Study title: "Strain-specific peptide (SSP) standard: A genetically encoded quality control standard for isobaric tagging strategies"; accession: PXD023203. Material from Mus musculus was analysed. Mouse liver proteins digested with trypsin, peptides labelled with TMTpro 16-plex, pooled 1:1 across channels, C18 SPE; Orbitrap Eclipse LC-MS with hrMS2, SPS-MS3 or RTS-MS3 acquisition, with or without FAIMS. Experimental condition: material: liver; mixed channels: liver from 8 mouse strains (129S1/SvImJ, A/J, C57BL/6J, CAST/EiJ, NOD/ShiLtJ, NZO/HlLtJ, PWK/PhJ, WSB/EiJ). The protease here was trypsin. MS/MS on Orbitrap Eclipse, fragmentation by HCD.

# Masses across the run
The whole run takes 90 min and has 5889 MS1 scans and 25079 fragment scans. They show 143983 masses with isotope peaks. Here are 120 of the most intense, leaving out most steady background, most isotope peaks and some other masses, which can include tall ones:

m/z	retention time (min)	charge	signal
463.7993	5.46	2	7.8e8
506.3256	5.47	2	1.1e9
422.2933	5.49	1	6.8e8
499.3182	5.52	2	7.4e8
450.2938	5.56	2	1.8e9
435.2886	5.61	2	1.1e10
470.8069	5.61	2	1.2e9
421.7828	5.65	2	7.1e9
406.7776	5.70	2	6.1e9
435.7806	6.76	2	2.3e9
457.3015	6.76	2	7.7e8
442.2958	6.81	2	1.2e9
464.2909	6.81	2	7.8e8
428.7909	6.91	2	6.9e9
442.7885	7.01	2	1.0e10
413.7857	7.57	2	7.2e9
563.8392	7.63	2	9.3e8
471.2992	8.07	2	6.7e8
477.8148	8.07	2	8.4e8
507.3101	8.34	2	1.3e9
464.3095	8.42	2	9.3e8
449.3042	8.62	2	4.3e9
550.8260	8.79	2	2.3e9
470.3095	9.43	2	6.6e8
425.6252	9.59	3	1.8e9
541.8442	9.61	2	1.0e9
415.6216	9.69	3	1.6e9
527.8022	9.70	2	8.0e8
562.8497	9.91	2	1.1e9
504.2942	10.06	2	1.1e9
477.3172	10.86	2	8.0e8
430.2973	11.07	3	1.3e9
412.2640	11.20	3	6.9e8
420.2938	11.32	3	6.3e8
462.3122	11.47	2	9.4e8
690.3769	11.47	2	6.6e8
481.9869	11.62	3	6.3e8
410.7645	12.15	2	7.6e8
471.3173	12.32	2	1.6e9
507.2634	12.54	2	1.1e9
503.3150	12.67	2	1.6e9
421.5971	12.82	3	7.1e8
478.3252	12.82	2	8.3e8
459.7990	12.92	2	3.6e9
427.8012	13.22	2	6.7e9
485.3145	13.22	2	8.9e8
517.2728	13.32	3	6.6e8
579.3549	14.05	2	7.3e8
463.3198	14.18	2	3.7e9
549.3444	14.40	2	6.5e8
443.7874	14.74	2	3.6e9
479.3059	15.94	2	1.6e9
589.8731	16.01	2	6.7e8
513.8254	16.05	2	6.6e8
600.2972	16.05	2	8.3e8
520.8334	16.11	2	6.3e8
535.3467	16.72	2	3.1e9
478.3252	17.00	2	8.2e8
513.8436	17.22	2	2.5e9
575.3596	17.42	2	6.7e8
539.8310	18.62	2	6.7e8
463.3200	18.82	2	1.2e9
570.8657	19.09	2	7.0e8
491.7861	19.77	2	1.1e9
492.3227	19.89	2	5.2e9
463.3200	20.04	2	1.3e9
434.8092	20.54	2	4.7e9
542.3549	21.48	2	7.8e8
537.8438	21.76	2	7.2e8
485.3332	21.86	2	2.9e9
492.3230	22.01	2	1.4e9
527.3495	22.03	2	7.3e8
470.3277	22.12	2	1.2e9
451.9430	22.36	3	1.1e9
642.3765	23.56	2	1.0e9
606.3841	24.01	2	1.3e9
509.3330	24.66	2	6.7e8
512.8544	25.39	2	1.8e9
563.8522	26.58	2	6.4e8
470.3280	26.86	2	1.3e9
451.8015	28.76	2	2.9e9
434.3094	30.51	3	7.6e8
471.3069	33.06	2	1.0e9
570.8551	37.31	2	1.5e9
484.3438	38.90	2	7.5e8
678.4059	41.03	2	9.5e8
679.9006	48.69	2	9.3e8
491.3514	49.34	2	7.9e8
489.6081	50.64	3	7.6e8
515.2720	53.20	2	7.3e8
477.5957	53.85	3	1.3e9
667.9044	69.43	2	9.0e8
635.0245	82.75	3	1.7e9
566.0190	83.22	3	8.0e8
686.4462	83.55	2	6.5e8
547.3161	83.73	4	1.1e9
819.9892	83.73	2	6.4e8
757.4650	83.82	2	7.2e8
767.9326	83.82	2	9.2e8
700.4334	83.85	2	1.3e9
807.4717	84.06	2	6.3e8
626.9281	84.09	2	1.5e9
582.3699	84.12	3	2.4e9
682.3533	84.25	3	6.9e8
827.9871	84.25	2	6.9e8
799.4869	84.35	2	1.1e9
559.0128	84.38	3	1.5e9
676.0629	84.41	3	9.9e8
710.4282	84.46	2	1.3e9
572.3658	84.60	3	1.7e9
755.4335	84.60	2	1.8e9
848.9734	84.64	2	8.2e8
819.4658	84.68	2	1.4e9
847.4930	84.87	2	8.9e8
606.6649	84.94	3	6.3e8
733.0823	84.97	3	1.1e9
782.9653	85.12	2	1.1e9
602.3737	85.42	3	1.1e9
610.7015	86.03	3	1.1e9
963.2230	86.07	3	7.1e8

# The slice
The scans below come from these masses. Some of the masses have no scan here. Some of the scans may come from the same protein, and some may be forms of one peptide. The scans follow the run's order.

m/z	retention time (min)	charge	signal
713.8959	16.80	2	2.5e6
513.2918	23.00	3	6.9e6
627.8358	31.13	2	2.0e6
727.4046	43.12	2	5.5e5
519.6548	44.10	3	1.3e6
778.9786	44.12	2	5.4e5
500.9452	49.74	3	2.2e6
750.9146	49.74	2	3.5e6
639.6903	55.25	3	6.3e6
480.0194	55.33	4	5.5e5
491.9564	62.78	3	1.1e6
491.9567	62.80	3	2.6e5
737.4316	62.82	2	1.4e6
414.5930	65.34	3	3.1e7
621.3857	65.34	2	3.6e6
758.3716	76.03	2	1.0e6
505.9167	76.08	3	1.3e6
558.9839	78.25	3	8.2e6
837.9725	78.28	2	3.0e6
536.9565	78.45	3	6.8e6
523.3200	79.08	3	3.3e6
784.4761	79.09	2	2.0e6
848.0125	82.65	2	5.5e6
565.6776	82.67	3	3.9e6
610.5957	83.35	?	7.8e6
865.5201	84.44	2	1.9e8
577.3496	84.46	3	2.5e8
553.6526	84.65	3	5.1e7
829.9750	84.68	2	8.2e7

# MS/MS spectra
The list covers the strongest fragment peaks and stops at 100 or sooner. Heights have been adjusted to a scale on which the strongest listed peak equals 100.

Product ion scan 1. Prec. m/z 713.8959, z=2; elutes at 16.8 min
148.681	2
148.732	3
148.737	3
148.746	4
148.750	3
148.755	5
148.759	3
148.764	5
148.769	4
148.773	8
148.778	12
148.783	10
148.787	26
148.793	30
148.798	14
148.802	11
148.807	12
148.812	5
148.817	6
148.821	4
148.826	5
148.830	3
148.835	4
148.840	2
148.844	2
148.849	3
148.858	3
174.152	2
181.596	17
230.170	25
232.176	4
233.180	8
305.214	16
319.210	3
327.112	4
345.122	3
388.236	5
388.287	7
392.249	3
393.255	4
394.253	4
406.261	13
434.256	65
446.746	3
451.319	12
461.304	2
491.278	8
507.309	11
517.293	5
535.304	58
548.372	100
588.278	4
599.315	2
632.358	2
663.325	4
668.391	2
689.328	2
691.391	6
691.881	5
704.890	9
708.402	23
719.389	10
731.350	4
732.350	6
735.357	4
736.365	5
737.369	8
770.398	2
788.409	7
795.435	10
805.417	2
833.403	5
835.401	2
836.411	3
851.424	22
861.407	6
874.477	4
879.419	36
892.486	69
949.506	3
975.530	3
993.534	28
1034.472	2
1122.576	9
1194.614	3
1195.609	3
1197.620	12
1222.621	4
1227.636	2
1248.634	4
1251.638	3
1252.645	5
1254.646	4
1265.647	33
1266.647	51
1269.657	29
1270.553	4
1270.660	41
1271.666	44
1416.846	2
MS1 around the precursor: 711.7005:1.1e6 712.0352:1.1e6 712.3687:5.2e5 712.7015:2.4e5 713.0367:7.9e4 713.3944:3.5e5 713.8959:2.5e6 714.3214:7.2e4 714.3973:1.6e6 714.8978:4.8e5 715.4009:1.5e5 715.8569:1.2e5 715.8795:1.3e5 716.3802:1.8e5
Best candidate: (tmtpro)-ETPSC(cam)PK(tmtpro) 0.99
From: Mitochondrial antiviral-signaling protein (Mavs, Q8VCF0)
Fragment annotation: 305.214 intact tag, 327.112 int PSC(cam)-H2O, 345.122 int PSC(cam), 406.261 a1, 434.256 b1, 446.746 y5^2, 451.319 y1, 507.309 a2, 517.293 b2-H2O, 535.304 b2, 548.372 y2, 632.358 b3, 691.391 a4, 704.890 precursor-H2O^2, 708.402 y3, 719.389 b4, 795.435 y4, 851.424 a5, 861.407 b5-H2O, 874.477 y5-H2O, 879.419 b5, 892.486 y5, 975.530 y6-H2O, 993.534 y6

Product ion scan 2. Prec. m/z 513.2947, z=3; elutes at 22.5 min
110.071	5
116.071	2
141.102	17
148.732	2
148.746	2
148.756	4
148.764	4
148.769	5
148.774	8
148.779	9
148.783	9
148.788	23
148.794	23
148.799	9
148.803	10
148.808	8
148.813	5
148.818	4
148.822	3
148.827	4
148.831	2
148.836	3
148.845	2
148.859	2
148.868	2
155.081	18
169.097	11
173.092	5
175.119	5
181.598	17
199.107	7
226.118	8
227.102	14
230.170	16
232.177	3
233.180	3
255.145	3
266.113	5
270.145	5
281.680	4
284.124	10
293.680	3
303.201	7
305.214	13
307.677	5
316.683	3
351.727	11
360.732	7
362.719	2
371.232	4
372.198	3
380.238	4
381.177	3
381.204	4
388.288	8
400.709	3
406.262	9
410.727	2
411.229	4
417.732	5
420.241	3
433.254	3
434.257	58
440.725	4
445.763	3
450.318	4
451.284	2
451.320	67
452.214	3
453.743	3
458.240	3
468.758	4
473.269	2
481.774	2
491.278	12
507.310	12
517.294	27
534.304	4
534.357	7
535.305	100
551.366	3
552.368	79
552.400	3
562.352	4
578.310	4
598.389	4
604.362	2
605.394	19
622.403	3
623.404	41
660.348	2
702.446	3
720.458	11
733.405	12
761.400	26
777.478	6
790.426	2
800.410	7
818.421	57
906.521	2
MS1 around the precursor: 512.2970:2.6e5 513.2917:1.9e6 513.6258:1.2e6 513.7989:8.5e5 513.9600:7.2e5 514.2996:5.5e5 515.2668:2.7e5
Best candidate: (tmtpro)-ETPEGPATK(tmtpro) 0.99
From: Mitochondrial antiviral-signaling protein (Mavs, Q8VCF0)
Fragment annotation: 141.102 int PA-CO, 155.081 int GP, 169.097 int PA, 173.092 int AT, 199.107 int TP, 226.118 int GPA, 227.102 int PE, 266.113 int PEG-H2O, 270.145 int PAT, 284.124 int PEG, 303.201 y3-H2O^2, 305.214 intact tag, 351.727 y4-H2O^2, 360.732 y4^2, 380.238 y5-H2O^2, 381.177 int PEGP, 406.262 a1, 434.257 b1, 451.320 y1, 452.214 int PEGPA, 517.294 b2-H2O, 534.357 y2-H2O, 535.305 b2, 552.368 y2, 604.362 a3, 605.394 y3-H2O, 623.404 y3, 702.446 y4-H2O, 720.458 y4, 733.405 a4, 761.400 b4, 777.478 y5, 790.426 a5, 800.410 b5-H2O, 818.421 b5, 906.521 y6

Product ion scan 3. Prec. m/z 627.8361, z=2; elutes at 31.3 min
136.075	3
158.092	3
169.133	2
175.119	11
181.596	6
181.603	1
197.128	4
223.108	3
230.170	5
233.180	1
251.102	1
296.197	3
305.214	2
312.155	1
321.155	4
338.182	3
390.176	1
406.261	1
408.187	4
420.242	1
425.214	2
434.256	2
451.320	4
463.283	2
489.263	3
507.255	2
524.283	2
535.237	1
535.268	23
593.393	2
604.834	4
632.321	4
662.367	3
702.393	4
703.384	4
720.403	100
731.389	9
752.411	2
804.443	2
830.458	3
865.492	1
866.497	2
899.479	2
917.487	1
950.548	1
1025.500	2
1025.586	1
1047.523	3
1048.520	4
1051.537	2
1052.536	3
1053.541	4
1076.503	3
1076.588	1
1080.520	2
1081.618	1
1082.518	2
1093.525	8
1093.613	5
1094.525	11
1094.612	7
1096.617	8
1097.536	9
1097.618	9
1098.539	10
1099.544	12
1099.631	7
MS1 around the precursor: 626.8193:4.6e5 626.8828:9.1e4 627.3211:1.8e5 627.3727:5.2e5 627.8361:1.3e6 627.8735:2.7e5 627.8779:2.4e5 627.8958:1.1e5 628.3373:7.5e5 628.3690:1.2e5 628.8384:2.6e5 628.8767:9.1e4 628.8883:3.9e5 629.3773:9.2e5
Best candidate: (tmtpro)-S(fo)DPVVSYR 0.90
From: Elongation factor 2 (Eef2, P58252)
Fragment annotation: 136.075 imm Y, 158.092 y1-NH3, 169.133 int PV-CO, 175.119 y1, 197.128 int PV, 223.108 int SY-CO, 251.102 int SY, 296.197 int PVV, 305.214 intact tag, 312.155 int DPV, 321.155 y2-NH3, 338.182 y2, 408.187 y3-NH3, 420.242 b1, 425.214 y3, 524.283 y4, 535.268 b2, 632.321 b3, 702.393 y6-H2O, 703.384 y6-NH3, 720.403 y6, 731.389 b4, 830.458 b5, 899.479 b6-H2O, 917.487 b6

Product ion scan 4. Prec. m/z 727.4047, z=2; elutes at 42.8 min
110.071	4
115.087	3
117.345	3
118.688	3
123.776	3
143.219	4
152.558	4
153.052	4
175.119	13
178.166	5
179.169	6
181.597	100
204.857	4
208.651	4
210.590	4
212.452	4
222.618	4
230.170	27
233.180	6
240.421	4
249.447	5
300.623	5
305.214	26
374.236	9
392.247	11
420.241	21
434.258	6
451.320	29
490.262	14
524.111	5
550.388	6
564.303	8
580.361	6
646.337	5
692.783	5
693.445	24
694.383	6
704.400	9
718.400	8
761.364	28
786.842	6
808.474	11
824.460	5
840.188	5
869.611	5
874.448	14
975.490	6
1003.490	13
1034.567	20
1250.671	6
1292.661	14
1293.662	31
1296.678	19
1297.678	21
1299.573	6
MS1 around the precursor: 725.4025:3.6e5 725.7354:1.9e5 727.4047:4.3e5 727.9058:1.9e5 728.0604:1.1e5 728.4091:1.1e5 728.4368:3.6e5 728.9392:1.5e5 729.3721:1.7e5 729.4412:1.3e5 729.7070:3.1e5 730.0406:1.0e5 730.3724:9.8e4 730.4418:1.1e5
Best candidate: (tmtpro)-S(fo)PEDLEK(tmtpro) 0.90
From: Glutathione S-transferase A1 (Gsta1, P13745) (or a close relative)
Fragment annotation: 305.214 intact tag, 392.247 a1, 420.241 b1, 451.320 y1, 580.361 y2, 646.337 b3, 693.445 y3, 718.400 precursor-H2O^2, 761.364 b4, 808.474 y4, 874.448 b5, 975.490 a6, 1003.490 b6, 1034.567 y6

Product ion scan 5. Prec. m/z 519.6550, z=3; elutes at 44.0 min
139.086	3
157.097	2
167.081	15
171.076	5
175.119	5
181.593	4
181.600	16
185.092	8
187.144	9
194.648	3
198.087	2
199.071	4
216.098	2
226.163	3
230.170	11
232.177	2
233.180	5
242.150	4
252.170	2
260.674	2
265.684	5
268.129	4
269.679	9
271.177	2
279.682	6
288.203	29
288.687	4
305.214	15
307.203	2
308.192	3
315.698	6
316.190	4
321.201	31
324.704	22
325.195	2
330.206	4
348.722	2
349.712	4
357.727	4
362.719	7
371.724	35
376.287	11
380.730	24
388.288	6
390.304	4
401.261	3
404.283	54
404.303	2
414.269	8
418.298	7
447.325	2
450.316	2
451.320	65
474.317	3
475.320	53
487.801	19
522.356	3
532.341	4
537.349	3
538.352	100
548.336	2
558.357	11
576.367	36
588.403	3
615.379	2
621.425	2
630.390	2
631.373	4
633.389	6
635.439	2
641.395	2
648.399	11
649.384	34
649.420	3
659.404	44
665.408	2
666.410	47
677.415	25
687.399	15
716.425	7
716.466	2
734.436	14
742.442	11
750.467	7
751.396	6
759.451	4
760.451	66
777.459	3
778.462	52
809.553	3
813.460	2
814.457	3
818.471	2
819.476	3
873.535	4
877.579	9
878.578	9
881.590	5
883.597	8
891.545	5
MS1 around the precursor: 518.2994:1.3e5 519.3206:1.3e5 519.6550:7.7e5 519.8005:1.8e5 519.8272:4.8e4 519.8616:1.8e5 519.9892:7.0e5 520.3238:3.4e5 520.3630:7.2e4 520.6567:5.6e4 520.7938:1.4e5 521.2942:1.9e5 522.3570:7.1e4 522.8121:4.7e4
Best candidate: (tmtpro)-VATTTIQSK(tmtpro) 0.99
From: Inter-alpha-trypsin inhibitor heavy chain H2 (Itih2, Q61703)
Fragment annotation: 198.087 int QS-H2O, 216.098 int QS, 226.163 y1^2, 242.150 int IQ, 260.674 y2-H2O^2, 269.679 y2^2, 305.214 intact tag, 316.190 int TTI, 324.704 y3-H2O^2, 325.195 y3-NH3^2, 376.287 a1, 404.283 b1, 447.325 a2, 451.320 y1, 475.320 b2, 538.352 y2, 558.357 b3-H2O, 576.367 b3, 648.399 y3-H2O, 649.384 y3-NH3, 649.420 a4, 659.404 b4-H2O, 666.410 y3, 677.415 b4, 750.467 a5, 760.451 b5-H2O, 778.462 b5, 873.535 b6-H2O, 891.545 b6

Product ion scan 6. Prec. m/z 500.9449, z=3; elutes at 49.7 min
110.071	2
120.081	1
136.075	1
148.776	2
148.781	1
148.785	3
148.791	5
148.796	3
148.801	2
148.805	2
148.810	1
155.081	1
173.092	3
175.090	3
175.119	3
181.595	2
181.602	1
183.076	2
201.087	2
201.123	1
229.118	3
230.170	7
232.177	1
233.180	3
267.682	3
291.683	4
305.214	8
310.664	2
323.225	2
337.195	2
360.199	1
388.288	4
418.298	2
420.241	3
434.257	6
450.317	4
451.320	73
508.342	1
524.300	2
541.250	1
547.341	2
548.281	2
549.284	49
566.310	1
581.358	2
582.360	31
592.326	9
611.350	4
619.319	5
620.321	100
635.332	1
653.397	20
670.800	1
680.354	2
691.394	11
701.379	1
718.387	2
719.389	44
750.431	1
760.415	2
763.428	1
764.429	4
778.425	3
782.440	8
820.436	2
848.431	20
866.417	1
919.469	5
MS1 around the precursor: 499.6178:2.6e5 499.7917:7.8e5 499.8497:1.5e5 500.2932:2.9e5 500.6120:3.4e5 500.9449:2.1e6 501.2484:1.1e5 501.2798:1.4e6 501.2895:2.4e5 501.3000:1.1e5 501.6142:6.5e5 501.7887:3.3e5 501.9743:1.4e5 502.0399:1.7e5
Best candidate: (tmtpro)-EDAVEAMK(tmtpro) 0.99
From: APOBEC1 complementation factor (A1cf, Q5YD48)
Fragment annotation: 173.092 int EA-CO, 183.076 int EA-H2O, 201.087 int EA, 201.123 int VE-CO, 229.118 int VE, 291.683 y2^2, 305.214 intact tag, 434.257 b1, 451.320 y1, 549.284 b2, 582.360 y2, 592.326 a3, 620.321 b3, 653.397 y3, 691.394 a4, 701.379 b4-H2O, 719.389 b4, 764.429 y4-H2O, 782.440 y4, 820.436 a5, 848.431 b5, 919.469 b6

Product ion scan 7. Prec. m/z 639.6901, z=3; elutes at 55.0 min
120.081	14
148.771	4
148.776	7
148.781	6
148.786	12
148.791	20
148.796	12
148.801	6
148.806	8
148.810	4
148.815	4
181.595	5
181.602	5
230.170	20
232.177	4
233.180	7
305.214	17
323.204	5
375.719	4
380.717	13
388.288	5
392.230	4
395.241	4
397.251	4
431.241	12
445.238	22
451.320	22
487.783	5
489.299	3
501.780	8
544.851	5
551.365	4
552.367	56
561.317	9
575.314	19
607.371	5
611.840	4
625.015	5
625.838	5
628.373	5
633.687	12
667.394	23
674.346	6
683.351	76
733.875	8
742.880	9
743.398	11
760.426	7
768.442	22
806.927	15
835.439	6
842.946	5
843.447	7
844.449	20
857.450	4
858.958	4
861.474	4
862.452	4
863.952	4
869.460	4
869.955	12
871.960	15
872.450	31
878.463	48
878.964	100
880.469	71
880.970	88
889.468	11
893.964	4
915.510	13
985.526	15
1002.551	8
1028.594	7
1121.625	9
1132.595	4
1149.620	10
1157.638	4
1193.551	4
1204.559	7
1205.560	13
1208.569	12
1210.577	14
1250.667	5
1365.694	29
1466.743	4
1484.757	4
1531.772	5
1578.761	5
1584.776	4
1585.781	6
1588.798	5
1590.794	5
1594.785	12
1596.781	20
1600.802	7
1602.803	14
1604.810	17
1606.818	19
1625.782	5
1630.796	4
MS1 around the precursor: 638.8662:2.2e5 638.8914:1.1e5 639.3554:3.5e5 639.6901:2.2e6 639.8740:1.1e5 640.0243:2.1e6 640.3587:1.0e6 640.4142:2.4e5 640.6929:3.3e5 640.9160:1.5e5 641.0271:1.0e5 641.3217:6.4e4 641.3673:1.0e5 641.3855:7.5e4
Best candidate: (tmtpro)-PSRDELFTDTK(tmtpro) 0.99
From: Carnitine O-palmitoyltransferase 2, mitochondrial (Cpt2, P52825)
Fragment annotation: 120.081 imm F, 305.214 intact tag, 323.204 b3^2, 375.719 y4-H2O^2, 380.717 b4^2, 445.238 b5^2, 451.320 y1, 489.299 b2, 501.780 b6^2, 552.367 y2, 575.314 b7^2, 625.838 b8^2, 628.373 b3-NH3, 633.687 precursor-H2O^3, 667.394 y3, 674.346 b9-H2O^2, 683.351 b9^2, 733.875 b10^2, 743.398 b4-NH3, 760.426 b4, 768.442 y4, 861.474 a5, 872.450 b5-NH3, 889.468 b5, 915.510 y5, 985.526 b6-NH3, 1002.551 b6, 1028.594 y6, 1121.625 a7, 1132.595 b7-NH3, 1149.620 b7, 1157.638 y7, 1250.667 b8, 1365.694 b9, 1466.743 b10

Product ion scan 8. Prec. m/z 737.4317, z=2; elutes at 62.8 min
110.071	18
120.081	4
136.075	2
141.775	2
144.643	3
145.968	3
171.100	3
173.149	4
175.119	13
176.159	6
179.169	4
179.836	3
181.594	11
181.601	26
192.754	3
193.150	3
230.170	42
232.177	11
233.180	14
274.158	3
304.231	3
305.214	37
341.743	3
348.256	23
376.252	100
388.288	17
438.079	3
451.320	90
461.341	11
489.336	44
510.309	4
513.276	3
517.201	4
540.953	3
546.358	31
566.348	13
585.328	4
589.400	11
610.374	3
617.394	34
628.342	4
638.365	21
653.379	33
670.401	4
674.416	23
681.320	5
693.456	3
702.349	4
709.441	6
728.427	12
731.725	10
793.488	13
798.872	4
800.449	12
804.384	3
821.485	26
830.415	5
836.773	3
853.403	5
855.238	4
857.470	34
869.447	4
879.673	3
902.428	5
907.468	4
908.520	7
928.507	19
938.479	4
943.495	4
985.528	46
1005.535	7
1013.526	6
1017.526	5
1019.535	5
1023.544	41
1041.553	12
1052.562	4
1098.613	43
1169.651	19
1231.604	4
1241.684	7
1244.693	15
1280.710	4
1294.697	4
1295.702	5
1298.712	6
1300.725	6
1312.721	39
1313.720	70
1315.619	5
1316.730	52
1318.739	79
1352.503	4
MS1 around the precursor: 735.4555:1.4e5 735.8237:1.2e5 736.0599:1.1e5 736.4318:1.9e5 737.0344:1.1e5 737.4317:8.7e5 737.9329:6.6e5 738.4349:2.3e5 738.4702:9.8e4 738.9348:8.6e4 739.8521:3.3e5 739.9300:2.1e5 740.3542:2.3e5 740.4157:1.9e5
Best candidate: (tmtpro)-ALGAGFSDK(tmtpro) 0.99
From: Trifunctional enzyme subunit beta, mitochondrial (Hadhb, Q99JY0)
Fragment annotation: 120.081 imm F, 305.214 intact tag, 348.256 a1, 376.252 b1, 451.320 y1, 461.341 a2, 489.336 b2, 546.358 b3, 566.348 y2, 589.400 a4, 617.394 b4, 653.379 y3, 674.416 b5, 728.427 precursor-H2O^2, 793.488 a6, 800.449 y4, 821.485 b6, 857.470 y5, 908.520 b7, 928.507 y6, 985.528 y7, 1005.535 b8-H2O, 1023.544 b8, 1098.613 y8

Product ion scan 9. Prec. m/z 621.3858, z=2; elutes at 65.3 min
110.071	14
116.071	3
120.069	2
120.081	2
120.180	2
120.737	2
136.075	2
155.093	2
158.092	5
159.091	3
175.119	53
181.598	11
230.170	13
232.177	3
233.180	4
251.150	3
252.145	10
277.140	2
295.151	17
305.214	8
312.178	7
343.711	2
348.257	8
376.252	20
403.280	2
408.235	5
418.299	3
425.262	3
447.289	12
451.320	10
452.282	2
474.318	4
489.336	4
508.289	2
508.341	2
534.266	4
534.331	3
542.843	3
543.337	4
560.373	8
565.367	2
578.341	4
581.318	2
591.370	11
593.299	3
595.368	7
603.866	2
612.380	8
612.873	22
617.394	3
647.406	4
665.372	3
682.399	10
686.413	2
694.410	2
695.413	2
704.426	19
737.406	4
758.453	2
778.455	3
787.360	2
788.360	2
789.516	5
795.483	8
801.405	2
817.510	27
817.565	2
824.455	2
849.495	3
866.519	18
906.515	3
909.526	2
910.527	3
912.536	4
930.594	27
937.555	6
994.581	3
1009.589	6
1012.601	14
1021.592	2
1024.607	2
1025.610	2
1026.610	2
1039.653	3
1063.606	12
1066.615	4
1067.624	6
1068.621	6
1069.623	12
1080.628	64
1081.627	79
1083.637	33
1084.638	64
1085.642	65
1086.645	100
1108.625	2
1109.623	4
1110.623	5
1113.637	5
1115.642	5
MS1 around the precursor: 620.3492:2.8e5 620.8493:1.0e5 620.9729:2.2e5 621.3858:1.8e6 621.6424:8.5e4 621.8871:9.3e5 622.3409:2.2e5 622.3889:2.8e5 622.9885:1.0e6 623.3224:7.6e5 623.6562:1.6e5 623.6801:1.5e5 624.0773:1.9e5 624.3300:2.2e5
Best candidate: (tmtpro)-AALSGLLHR 0.99
From: Trifunctional enzyme subunit beta, mitochondrial (Hadhb, Q99JY0)
Fragment annotation: 110.071 imm H, 158.092 y1-NH3, 175.119 y1, 295.151 y2-NH3, 305.214 intact tag, 312.178 y2, 348.257 a1, 376.252 b1, 408.235 y3-NH3, 425.262 y3, 447.289 b2, 534.331 b8^2, 560.373 b3, 578.341 y5-NH3, 595.368 y5, 612.380 precursor-H2O^2, 612.873 precursor-NH3^2, 647.406 b4, 665.372 y6-NH3, 682.399 y6, 686.413 b5-H2O, 704.426 b5, 778.455 y7-NH3, 789.516 a6, 795.483 y7, 817.510 b6, 849.495 y8-NH3, 866.519 y8, 930.594 b7

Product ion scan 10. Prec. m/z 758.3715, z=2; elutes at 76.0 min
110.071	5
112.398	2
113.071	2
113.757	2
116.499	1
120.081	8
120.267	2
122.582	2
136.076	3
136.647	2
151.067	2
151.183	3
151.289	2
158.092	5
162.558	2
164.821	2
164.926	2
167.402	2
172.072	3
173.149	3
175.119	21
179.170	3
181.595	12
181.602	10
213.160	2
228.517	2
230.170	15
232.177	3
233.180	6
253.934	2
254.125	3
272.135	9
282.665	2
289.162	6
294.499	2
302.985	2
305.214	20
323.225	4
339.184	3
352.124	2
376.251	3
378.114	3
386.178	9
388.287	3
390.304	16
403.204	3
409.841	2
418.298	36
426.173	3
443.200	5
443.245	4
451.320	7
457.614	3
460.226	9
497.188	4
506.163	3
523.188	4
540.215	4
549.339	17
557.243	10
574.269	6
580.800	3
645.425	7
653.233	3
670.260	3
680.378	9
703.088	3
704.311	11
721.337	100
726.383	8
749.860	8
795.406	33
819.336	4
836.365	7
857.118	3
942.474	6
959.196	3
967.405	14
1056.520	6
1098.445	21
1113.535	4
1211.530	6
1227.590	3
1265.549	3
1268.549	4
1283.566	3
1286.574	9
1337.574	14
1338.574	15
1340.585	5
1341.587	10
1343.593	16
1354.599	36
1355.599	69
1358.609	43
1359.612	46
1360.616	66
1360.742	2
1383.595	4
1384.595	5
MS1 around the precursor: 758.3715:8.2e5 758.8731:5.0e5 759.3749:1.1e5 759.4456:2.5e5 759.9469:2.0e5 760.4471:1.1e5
Best candidate: (tmtpro)-LMMDFNGNNR 0.99
From: APOBEC1 complementation factor (A1cf, Q5YD48)
Fragment annotation: 120.081 imm F, 158.092 y1-NH3, 172.072 int NG, 175.119 y1, 272.135 y2-NH3, 289.162 y2, 305.214 intact tag, 378.114 int MMD, 386.178 y3-NH3, 390.304 a1, 403.204 y3, 418.298 b1, 443.200 y4-NH3, 460.226 y4, 549.339 b2, 557.243 y5-NH3, 574.269 y5, 680.378 b3, 704.311 y6-NH3, 721.337 y6, 749.860 precursor-NH3^2, 795.406 b4, 819.336 y7-NH3, 836.365 y7, 942.474 b5, 967.405 y8, 1056.520 b6, 1098.445 y9, 1113.535 b7, 1227.590 b8

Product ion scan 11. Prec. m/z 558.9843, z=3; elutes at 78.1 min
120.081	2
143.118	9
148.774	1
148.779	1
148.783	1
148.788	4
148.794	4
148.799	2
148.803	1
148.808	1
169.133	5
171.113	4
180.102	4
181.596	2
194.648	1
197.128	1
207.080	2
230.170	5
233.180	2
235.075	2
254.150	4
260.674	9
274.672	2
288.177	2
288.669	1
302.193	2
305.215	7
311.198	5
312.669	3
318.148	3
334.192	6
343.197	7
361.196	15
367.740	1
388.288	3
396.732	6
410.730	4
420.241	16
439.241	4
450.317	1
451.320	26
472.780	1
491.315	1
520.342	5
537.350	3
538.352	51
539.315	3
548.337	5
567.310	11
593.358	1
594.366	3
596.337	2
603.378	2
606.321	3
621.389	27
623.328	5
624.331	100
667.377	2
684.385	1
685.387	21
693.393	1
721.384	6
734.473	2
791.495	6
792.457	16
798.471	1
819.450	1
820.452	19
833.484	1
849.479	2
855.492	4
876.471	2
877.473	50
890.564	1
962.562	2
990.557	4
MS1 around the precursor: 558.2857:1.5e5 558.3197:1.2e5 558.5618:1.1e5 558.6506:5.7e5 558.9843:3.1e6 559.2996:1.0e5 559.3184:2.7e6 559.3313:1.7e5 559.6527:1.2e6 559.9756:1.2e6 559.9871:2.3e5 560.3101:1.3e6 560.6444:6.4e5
Best candidate: (tmtpro)-DFGPVGIM(ox)SK(tmtpro) 0.99
From: Cytochrome P450 3A11 (Cyp3a11, Q64459)
Fragment annotation: 120.081 imm F, 143.118 int GI-CO, 169.133 int PV-CO, 171.113 int GI, 197.128 int PV, 207.080 int M(ox)S-CO, 235.075 int M(ox)S, 254.150 int GPV, 260.674 y2-H2O^2, 305.215 intact tag, 311.198 y3-CH4SO^2, 318.148 int GIM(ox), 334.192 y3-H2O^2, 343.197 y3^2, 420.241 b1, 451.320 y1, 520.342 y2-H2O, 538.352 y2, 539.315 a2, 567.310 b2, 596.337 a3, 606.321 b3-H2O, 621.389 y3-CH4SO, 624.331 b3, 667.377 y3-H2O, 685.387 y3, 693.393 a4, 721.384 b4, 734.473 y4-CH4SO, 791.495 y5-CH4SO, 792.457 a5, 798.471 y4, 820.452 b5, 849.479 a6, 855.492 y5, 877.473 b6, 890.564 y6-CH4SO, 962.562 a7, 990.557 b7

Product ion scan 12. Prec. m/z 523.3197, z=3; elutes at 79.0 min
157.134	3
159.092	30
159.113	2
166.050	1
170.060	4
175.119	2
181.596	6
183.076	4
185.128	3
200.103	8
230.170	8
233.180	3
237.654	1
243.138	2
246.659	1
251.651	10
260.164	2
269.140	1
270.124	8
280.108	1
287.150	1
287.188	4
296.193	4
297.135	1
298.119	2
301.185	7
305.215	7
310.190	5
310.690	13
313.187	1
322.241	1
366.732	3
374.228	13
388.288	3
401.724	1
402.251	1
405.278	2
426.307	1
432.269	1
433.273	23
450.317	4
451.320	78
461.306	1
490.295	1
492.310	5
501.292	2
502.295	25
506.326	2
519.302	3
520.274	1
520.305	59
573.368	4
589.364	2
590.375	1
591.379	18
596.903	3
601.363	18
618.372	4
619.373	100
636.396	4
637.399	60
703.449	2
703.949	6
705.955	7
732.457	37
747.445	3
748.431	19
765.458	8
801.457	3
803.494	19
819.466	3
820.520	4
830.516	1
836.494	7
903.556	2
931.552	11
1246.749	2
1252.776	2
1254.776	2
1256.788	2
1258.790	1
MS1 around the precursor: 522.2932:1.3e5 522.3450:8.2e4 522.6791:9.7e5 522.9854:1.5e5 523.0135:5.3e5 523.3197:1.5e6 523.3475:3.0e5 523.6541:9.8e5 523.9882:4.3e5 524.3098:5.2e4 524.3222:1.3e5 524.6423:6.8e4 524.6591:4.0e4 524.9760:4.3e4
Best candidate: (tmtpro)-QSVIAQWK(tmtpro) 0.99
From: Fatty-acid amide hydrolase 1 (Faah, O08914)
Fragment annotation: 157.134 int IA-CO, 159.092 imm W, 185.128 int IA, 200.103 int AQ, 305.215 intact tag, 310.690 y2-NH3^2, 313.187 int IAQ, 405.278 a1, 433.273 b1, 451.320 y1, 492.310 a2, 502.295 b2-H2O, 520.305 b2, 591.379 a3, 601.363 b3-H2O, 619.373 b3, 637.399 y2, 732.457 b4, 747.445 y3-H2O, 748.431 y3-NH3, 765.458 y3, 803.494 b5, 819.466 y4-NH3, 836.494 y4, 903.556 a6, 931.552 b6

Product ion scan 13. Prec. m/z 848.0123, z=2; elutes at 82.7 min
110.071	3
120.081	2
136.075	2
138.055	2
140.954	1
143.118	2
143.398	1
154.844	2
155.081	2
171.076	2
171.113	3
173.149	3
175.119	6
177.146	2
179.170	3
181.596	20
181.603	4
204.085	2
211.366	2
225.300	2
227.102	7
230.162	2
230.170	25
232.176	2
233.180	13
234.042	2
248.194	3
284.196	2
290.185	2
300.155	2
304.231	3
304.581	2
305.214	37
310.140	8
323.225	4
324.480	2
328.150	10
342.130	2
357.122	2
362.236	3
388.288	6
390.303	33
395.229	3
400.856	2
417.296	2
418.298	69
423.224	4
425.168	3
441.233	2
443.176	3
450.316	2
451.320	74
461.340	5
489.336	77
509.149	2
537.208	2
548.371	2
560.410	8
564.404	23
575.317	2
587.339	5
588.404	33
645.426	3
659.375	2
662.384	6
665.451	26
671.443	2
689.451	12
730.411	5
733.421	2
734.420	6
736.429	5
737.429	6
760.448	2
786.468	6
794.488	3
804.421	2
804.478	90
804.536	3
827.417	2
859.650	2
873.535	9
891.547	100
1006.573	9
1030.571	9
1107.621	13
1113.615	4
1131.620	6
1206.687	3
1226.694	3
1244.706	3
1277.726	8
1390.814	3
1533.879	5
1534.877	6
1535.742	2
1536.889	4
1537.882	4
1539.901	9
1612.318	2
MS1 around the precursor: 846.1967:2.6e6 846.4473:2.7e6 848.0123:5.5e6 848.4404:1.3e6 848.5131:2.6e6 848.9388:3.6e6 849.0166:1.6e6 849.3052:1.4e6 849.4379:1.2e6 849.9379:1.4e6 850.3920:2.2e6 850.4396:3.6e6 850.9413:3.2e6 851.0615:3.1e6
Best candidate: (tmtpro)-LAVTDPETIK(tmtpro) 0.99
From: Cytochrome P450 3A11 (Cyp3a11, Q64459)
Fragment annotation: 143.118 int AV-CO, 171.113 int AV, 227.102 int PE, 305.214 intact tag, 310.140 int PET-H2O, 328.150 int PET, 342.130 int DPE, 390.303 a1, 418.298 b1, 441.233 int PETI, 443.176 int TDPE, 451.320 y1, 461.340 a2, 489.336 b2, 560.410 a3, 564.404 y2, 588.404 b3, 665.451 y3, 671.443 b4-H2O, 689.451 b4, 786.468 b5-H2O, 794.488 y4, 804.478 b5, 873.535 y5-H2O, 891.547 y5, 1006.573 y6, 1030.571 b7, 1107.621 y7, 1113.615 b8-H2O, 1131.620 b8, 1206.687 y8, 1226.694 b9-H2O, 1244.706 b9, 1277.726 y9

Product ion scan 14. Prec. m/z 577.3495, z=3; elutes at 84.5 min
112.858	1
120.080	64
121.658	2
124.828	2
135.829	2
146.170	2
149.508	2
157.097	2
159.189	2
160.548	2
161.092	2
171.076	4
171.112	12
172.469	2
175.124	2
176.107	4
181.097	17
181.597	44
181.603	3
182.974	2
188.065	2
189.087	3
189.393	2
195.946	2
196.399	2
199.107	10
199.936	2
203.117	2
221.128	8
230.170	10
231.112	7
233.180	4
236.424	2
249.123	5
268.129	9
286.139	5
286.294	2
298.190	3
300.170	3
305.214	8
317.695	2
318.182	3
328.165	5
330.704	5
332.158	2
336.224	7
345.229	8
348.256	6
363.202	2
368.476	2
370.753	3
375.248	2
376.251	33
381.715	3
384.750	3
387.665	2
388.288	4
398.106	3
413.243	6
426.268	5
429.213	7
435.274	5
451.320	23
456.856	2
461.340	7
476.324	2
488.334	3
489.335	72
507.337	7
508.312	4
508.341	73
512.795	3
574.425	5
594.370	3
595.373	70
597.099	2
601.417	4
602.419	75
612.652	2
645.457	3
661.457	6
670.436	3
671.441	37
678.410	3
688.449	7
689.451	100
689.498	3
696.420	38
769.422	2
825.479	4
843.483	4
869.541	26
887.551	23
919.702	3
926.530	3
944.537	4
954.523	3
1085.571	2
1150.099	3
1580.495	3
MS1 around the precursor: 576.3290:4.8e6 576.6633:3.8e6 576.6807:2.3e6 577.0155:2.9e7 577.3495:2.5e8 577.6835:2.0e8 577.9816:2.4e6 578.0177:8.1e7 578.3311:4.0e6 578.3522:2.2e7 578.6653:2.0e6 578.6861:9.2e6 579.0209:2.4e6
Best candidate: (tmtpro)-ALLSPTFTSGK(tmtpro) 0.99
From: Cytochrome P450 3A11 (Cyp3a11, Q64459) (or a close relative)
Fragment annotation: 120.080 imm F, 161.092 int TS-CO, 171.076 int TS-H2O, 171.112 int PT-CO, 181.097 int PT-H2O, 189.087 int TS, 199.107 int PT, 221.128 int TF-CO, 231.112 int TF-H2O, 249.123 int TF, 268.129 int SPT-H2O, 286.139 int SPT, 298.190 y3^2, 305.214 intact tag, 348.256 a1, 376.251 b1, 413.243 y5-H2O^2, 451.320 y1, 461.340 a2, 489.335 b2, 508.341 y2, 574.425 a3, 595.373 y3, 602.419 b3, 661.457 a4, 671.441 b4-H2O, 678.410 y4-H2O, 689.451 b4, 696.420 y4, 825.479 y5-H2O, 843.483 y5, 869.541 b6-H2O, 887.551 b6, 926.530 y6-H2O, 944.537 y6

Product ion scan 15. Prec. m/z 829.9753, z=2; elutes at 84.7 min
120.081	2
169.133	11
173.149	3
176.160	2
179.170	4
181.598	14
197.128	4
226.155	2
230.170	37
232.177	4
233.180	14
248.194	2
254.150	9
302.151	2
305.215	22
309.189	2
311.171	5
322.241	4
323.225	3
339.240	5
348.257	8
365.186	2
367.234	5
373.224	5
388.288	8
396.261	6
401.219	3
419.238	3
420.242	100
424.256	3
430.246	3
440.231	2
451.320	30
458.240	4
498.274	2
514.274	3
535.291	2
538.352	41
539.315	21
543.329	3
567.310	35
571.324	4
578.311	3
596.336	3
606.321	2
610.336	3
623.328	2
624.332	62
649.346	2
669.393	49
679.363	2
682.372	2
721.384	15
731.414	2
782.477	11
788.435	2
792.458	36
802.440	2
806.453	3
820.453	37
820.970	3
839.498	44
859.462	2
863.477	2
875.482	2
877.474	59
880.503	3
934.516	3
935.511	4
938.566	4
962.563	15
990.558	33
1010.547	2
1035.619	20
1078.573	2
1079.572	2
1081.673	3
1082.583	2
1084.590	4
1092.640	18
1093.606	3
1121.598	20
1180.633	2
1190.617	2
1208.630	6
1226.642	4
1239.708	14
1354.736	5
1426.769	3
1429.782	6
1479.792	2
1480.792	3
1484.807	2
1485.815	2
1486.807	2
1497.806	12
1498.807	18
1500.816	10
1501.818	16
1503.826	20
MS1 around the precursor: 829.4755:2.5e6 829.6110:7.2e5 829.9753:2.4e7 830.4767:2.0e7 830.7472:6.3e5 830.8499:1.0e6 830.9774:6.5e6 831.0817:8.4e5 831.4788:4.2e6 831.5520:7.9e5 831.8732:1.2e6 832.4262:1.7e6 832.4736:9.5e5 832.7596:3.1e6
Compared with scan 11, this peptide measures about 16.00 Da lighter. Recurring here: scan 11's b2, b3, b4, b5, b6, b7, y1 and y2. Moved by the same mass: scan 11's y3 to 669.393, y4 to 782.477, y5 to 839.498.
Best candidate: (tmtpro)-DFGPVGIMSK(tmtpro) 0.99
From: Cytochrome P450 3A11 (Cyp3a11, Q64459)
Fragment annotation: 120.081 imm F, 169.133 int PV-CO, 197.128 int PV, 254.150 int GPV, 302.151 int FGP, 305.215 intact tag, 311.171 int GPVG, 367.234 int PVGI, 401.219 int FGPV, 420.242 b1, 451.320 y1, 498.274 int PVGIM, 538.352 y2, 539.315 a2, 567.310 b2, 596.336 a3, 606.321 b3-H2O, 624.332 b3, 669.393 y3, 721.384 b4, 782.477 y4, 792.458 a5, 802.440 b5-H2O, 820.453 b5, 820.970 precursor-H2O^2, 839.498 y5, 859.462 b6-H2O, 877.474 b6, 938.566 y6, 962.563 a7, 990.558 b7, 1035.619 y7, 1092.640 y8, 1093.606 a8, 1121.598 b8, 1180.633 a9, 1190.617 b9-H2O, 1208.630 b9, 1239.708 y9

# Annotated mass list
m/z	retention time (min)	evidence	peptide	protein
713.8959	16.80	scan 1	(tmtpro)-ETPSC(cam)PK(tmtpro)	Mavs
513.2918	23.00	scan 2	(tmtpro)-ETPEGPATK(tmtpro)	Mavs
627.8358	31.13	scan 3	(tmtpro)-S(fo)DPVVSYR	Eef2
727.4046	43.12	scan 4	(tmtpro)-S(fo)PEDLEK(tmtpro)	Gsta1 (or a close relative)
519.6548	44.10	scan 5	(tmtpro)-VATTTIQSK(tmtpro)	Itih2
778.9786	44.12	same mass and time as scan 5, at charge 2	(tmtpro)-VATTTIQSK(tmtpro)	Itih2
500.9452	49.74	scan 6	(tmtpro)-EDAVEAMK(tmtpro)	A1cf
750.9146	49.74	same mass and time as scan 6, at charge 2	(tmtpro)-EDAVEAMK(tmtpro)	A1cf
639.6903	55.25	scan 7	(tmtpro)-PSRDELFTDTK(tmtpro)	Cpt2
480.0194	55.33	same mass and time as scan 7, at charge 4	(tmtpro)-PSRDELFTDTK(tmtpro)	Cpt2
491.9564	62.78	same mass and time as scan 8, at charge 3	(tmtpro)-ALGAGFSDK(tmtpro)	Hadhb
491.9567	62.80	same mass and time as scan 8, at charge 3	(tmtpro)-ALGAGFSDK(tmtpro)	Hadhb
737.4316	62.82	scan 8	(tmtpro)-ALGAGFSDK(tmtpro)	Hadhb
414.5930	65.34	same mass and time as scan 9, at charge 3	(tmtpro)-AALSGLLHR	Hadhb
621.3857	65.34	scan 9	(tmtpro)-AALSGLLHR	Hadhb
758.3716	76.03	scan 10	(tmtpro)-LMMDFNGNNR	A1cf
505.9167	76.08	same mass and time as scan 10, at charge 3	(tmtpro)-LMMDFNGNNR	A1cf
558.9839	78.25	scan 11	(tmtpro)-DFGPVGIM(ox)SK(tmtpro)	Cyp3a11
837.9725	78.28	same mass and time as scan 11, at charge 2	(tmtpro)-DFGPVGIM(ox)SK(tmtpro)	Cyp3a11
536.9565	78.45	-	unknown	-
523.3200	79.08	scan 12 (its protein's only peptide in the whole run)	(tmtpro)-QSVIAQWK(tmtpro)	Faah (rests on one peptide)
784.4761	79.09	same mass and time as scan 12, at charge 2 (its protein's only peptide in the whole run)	(tmtpro)-QSVIAQWK(tmtpro)	Faah (rests on one peptide)
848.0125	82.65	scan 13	(tmtpro)-LAVTDPETIK(tmtpro)	Cyp3a11
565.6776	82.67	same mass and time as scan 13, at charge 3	(tmtpro)-LAVTDPETIK(tmtpro)	Cyp3a11
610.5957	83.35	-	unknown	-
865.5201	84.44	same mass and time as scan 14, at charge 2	(tmtpro)-ALLSPTFTSGK(tmtpro)	Cyp3a11 (or a close relative)
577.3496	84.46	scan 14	(tmtpro)-ALLSPTFTSGK(tmtpro)	Cyp3a11 (or a close relative)
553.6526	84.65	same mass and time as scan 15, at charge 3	(tmtpro)-DFGPVGIMSK(tmtpro)	Cyp3a11
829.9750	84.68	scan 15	(tmtpro)-DFGPVGIMSK(tmtpro)	Cyp3a11

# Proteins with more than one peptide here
- Scans 1 and 2: 2 peptides of Mitochondrial antiviral-signaling protein (Mavs, Q8VCF0). These scans cover residues 136-142 and 363-371 of its 503 residues.
- Scans 6 and 10: 2 peptides of APOBEC1 complementation factor (A1cf, Q5YD48). These scans cover residues 87-96 and 277-284 of its 595 residues.
- Scans 8 and 9: 2 peptides of Trifunctional enzyme subunit beta, mitochondrial (Hadhb, Q99JY0). These scans cover residues 83-91 and 121-129 of its 475 residues.
- Scans 11, 13, 14 and 15: 3 peptides of Cytochrome P450 3A11 (Cyp3a11, Q64459). These scans cover residues 82-91, 107-116 and 131-141 of its 504 residues. 1 of the peptides could also come from a close relative.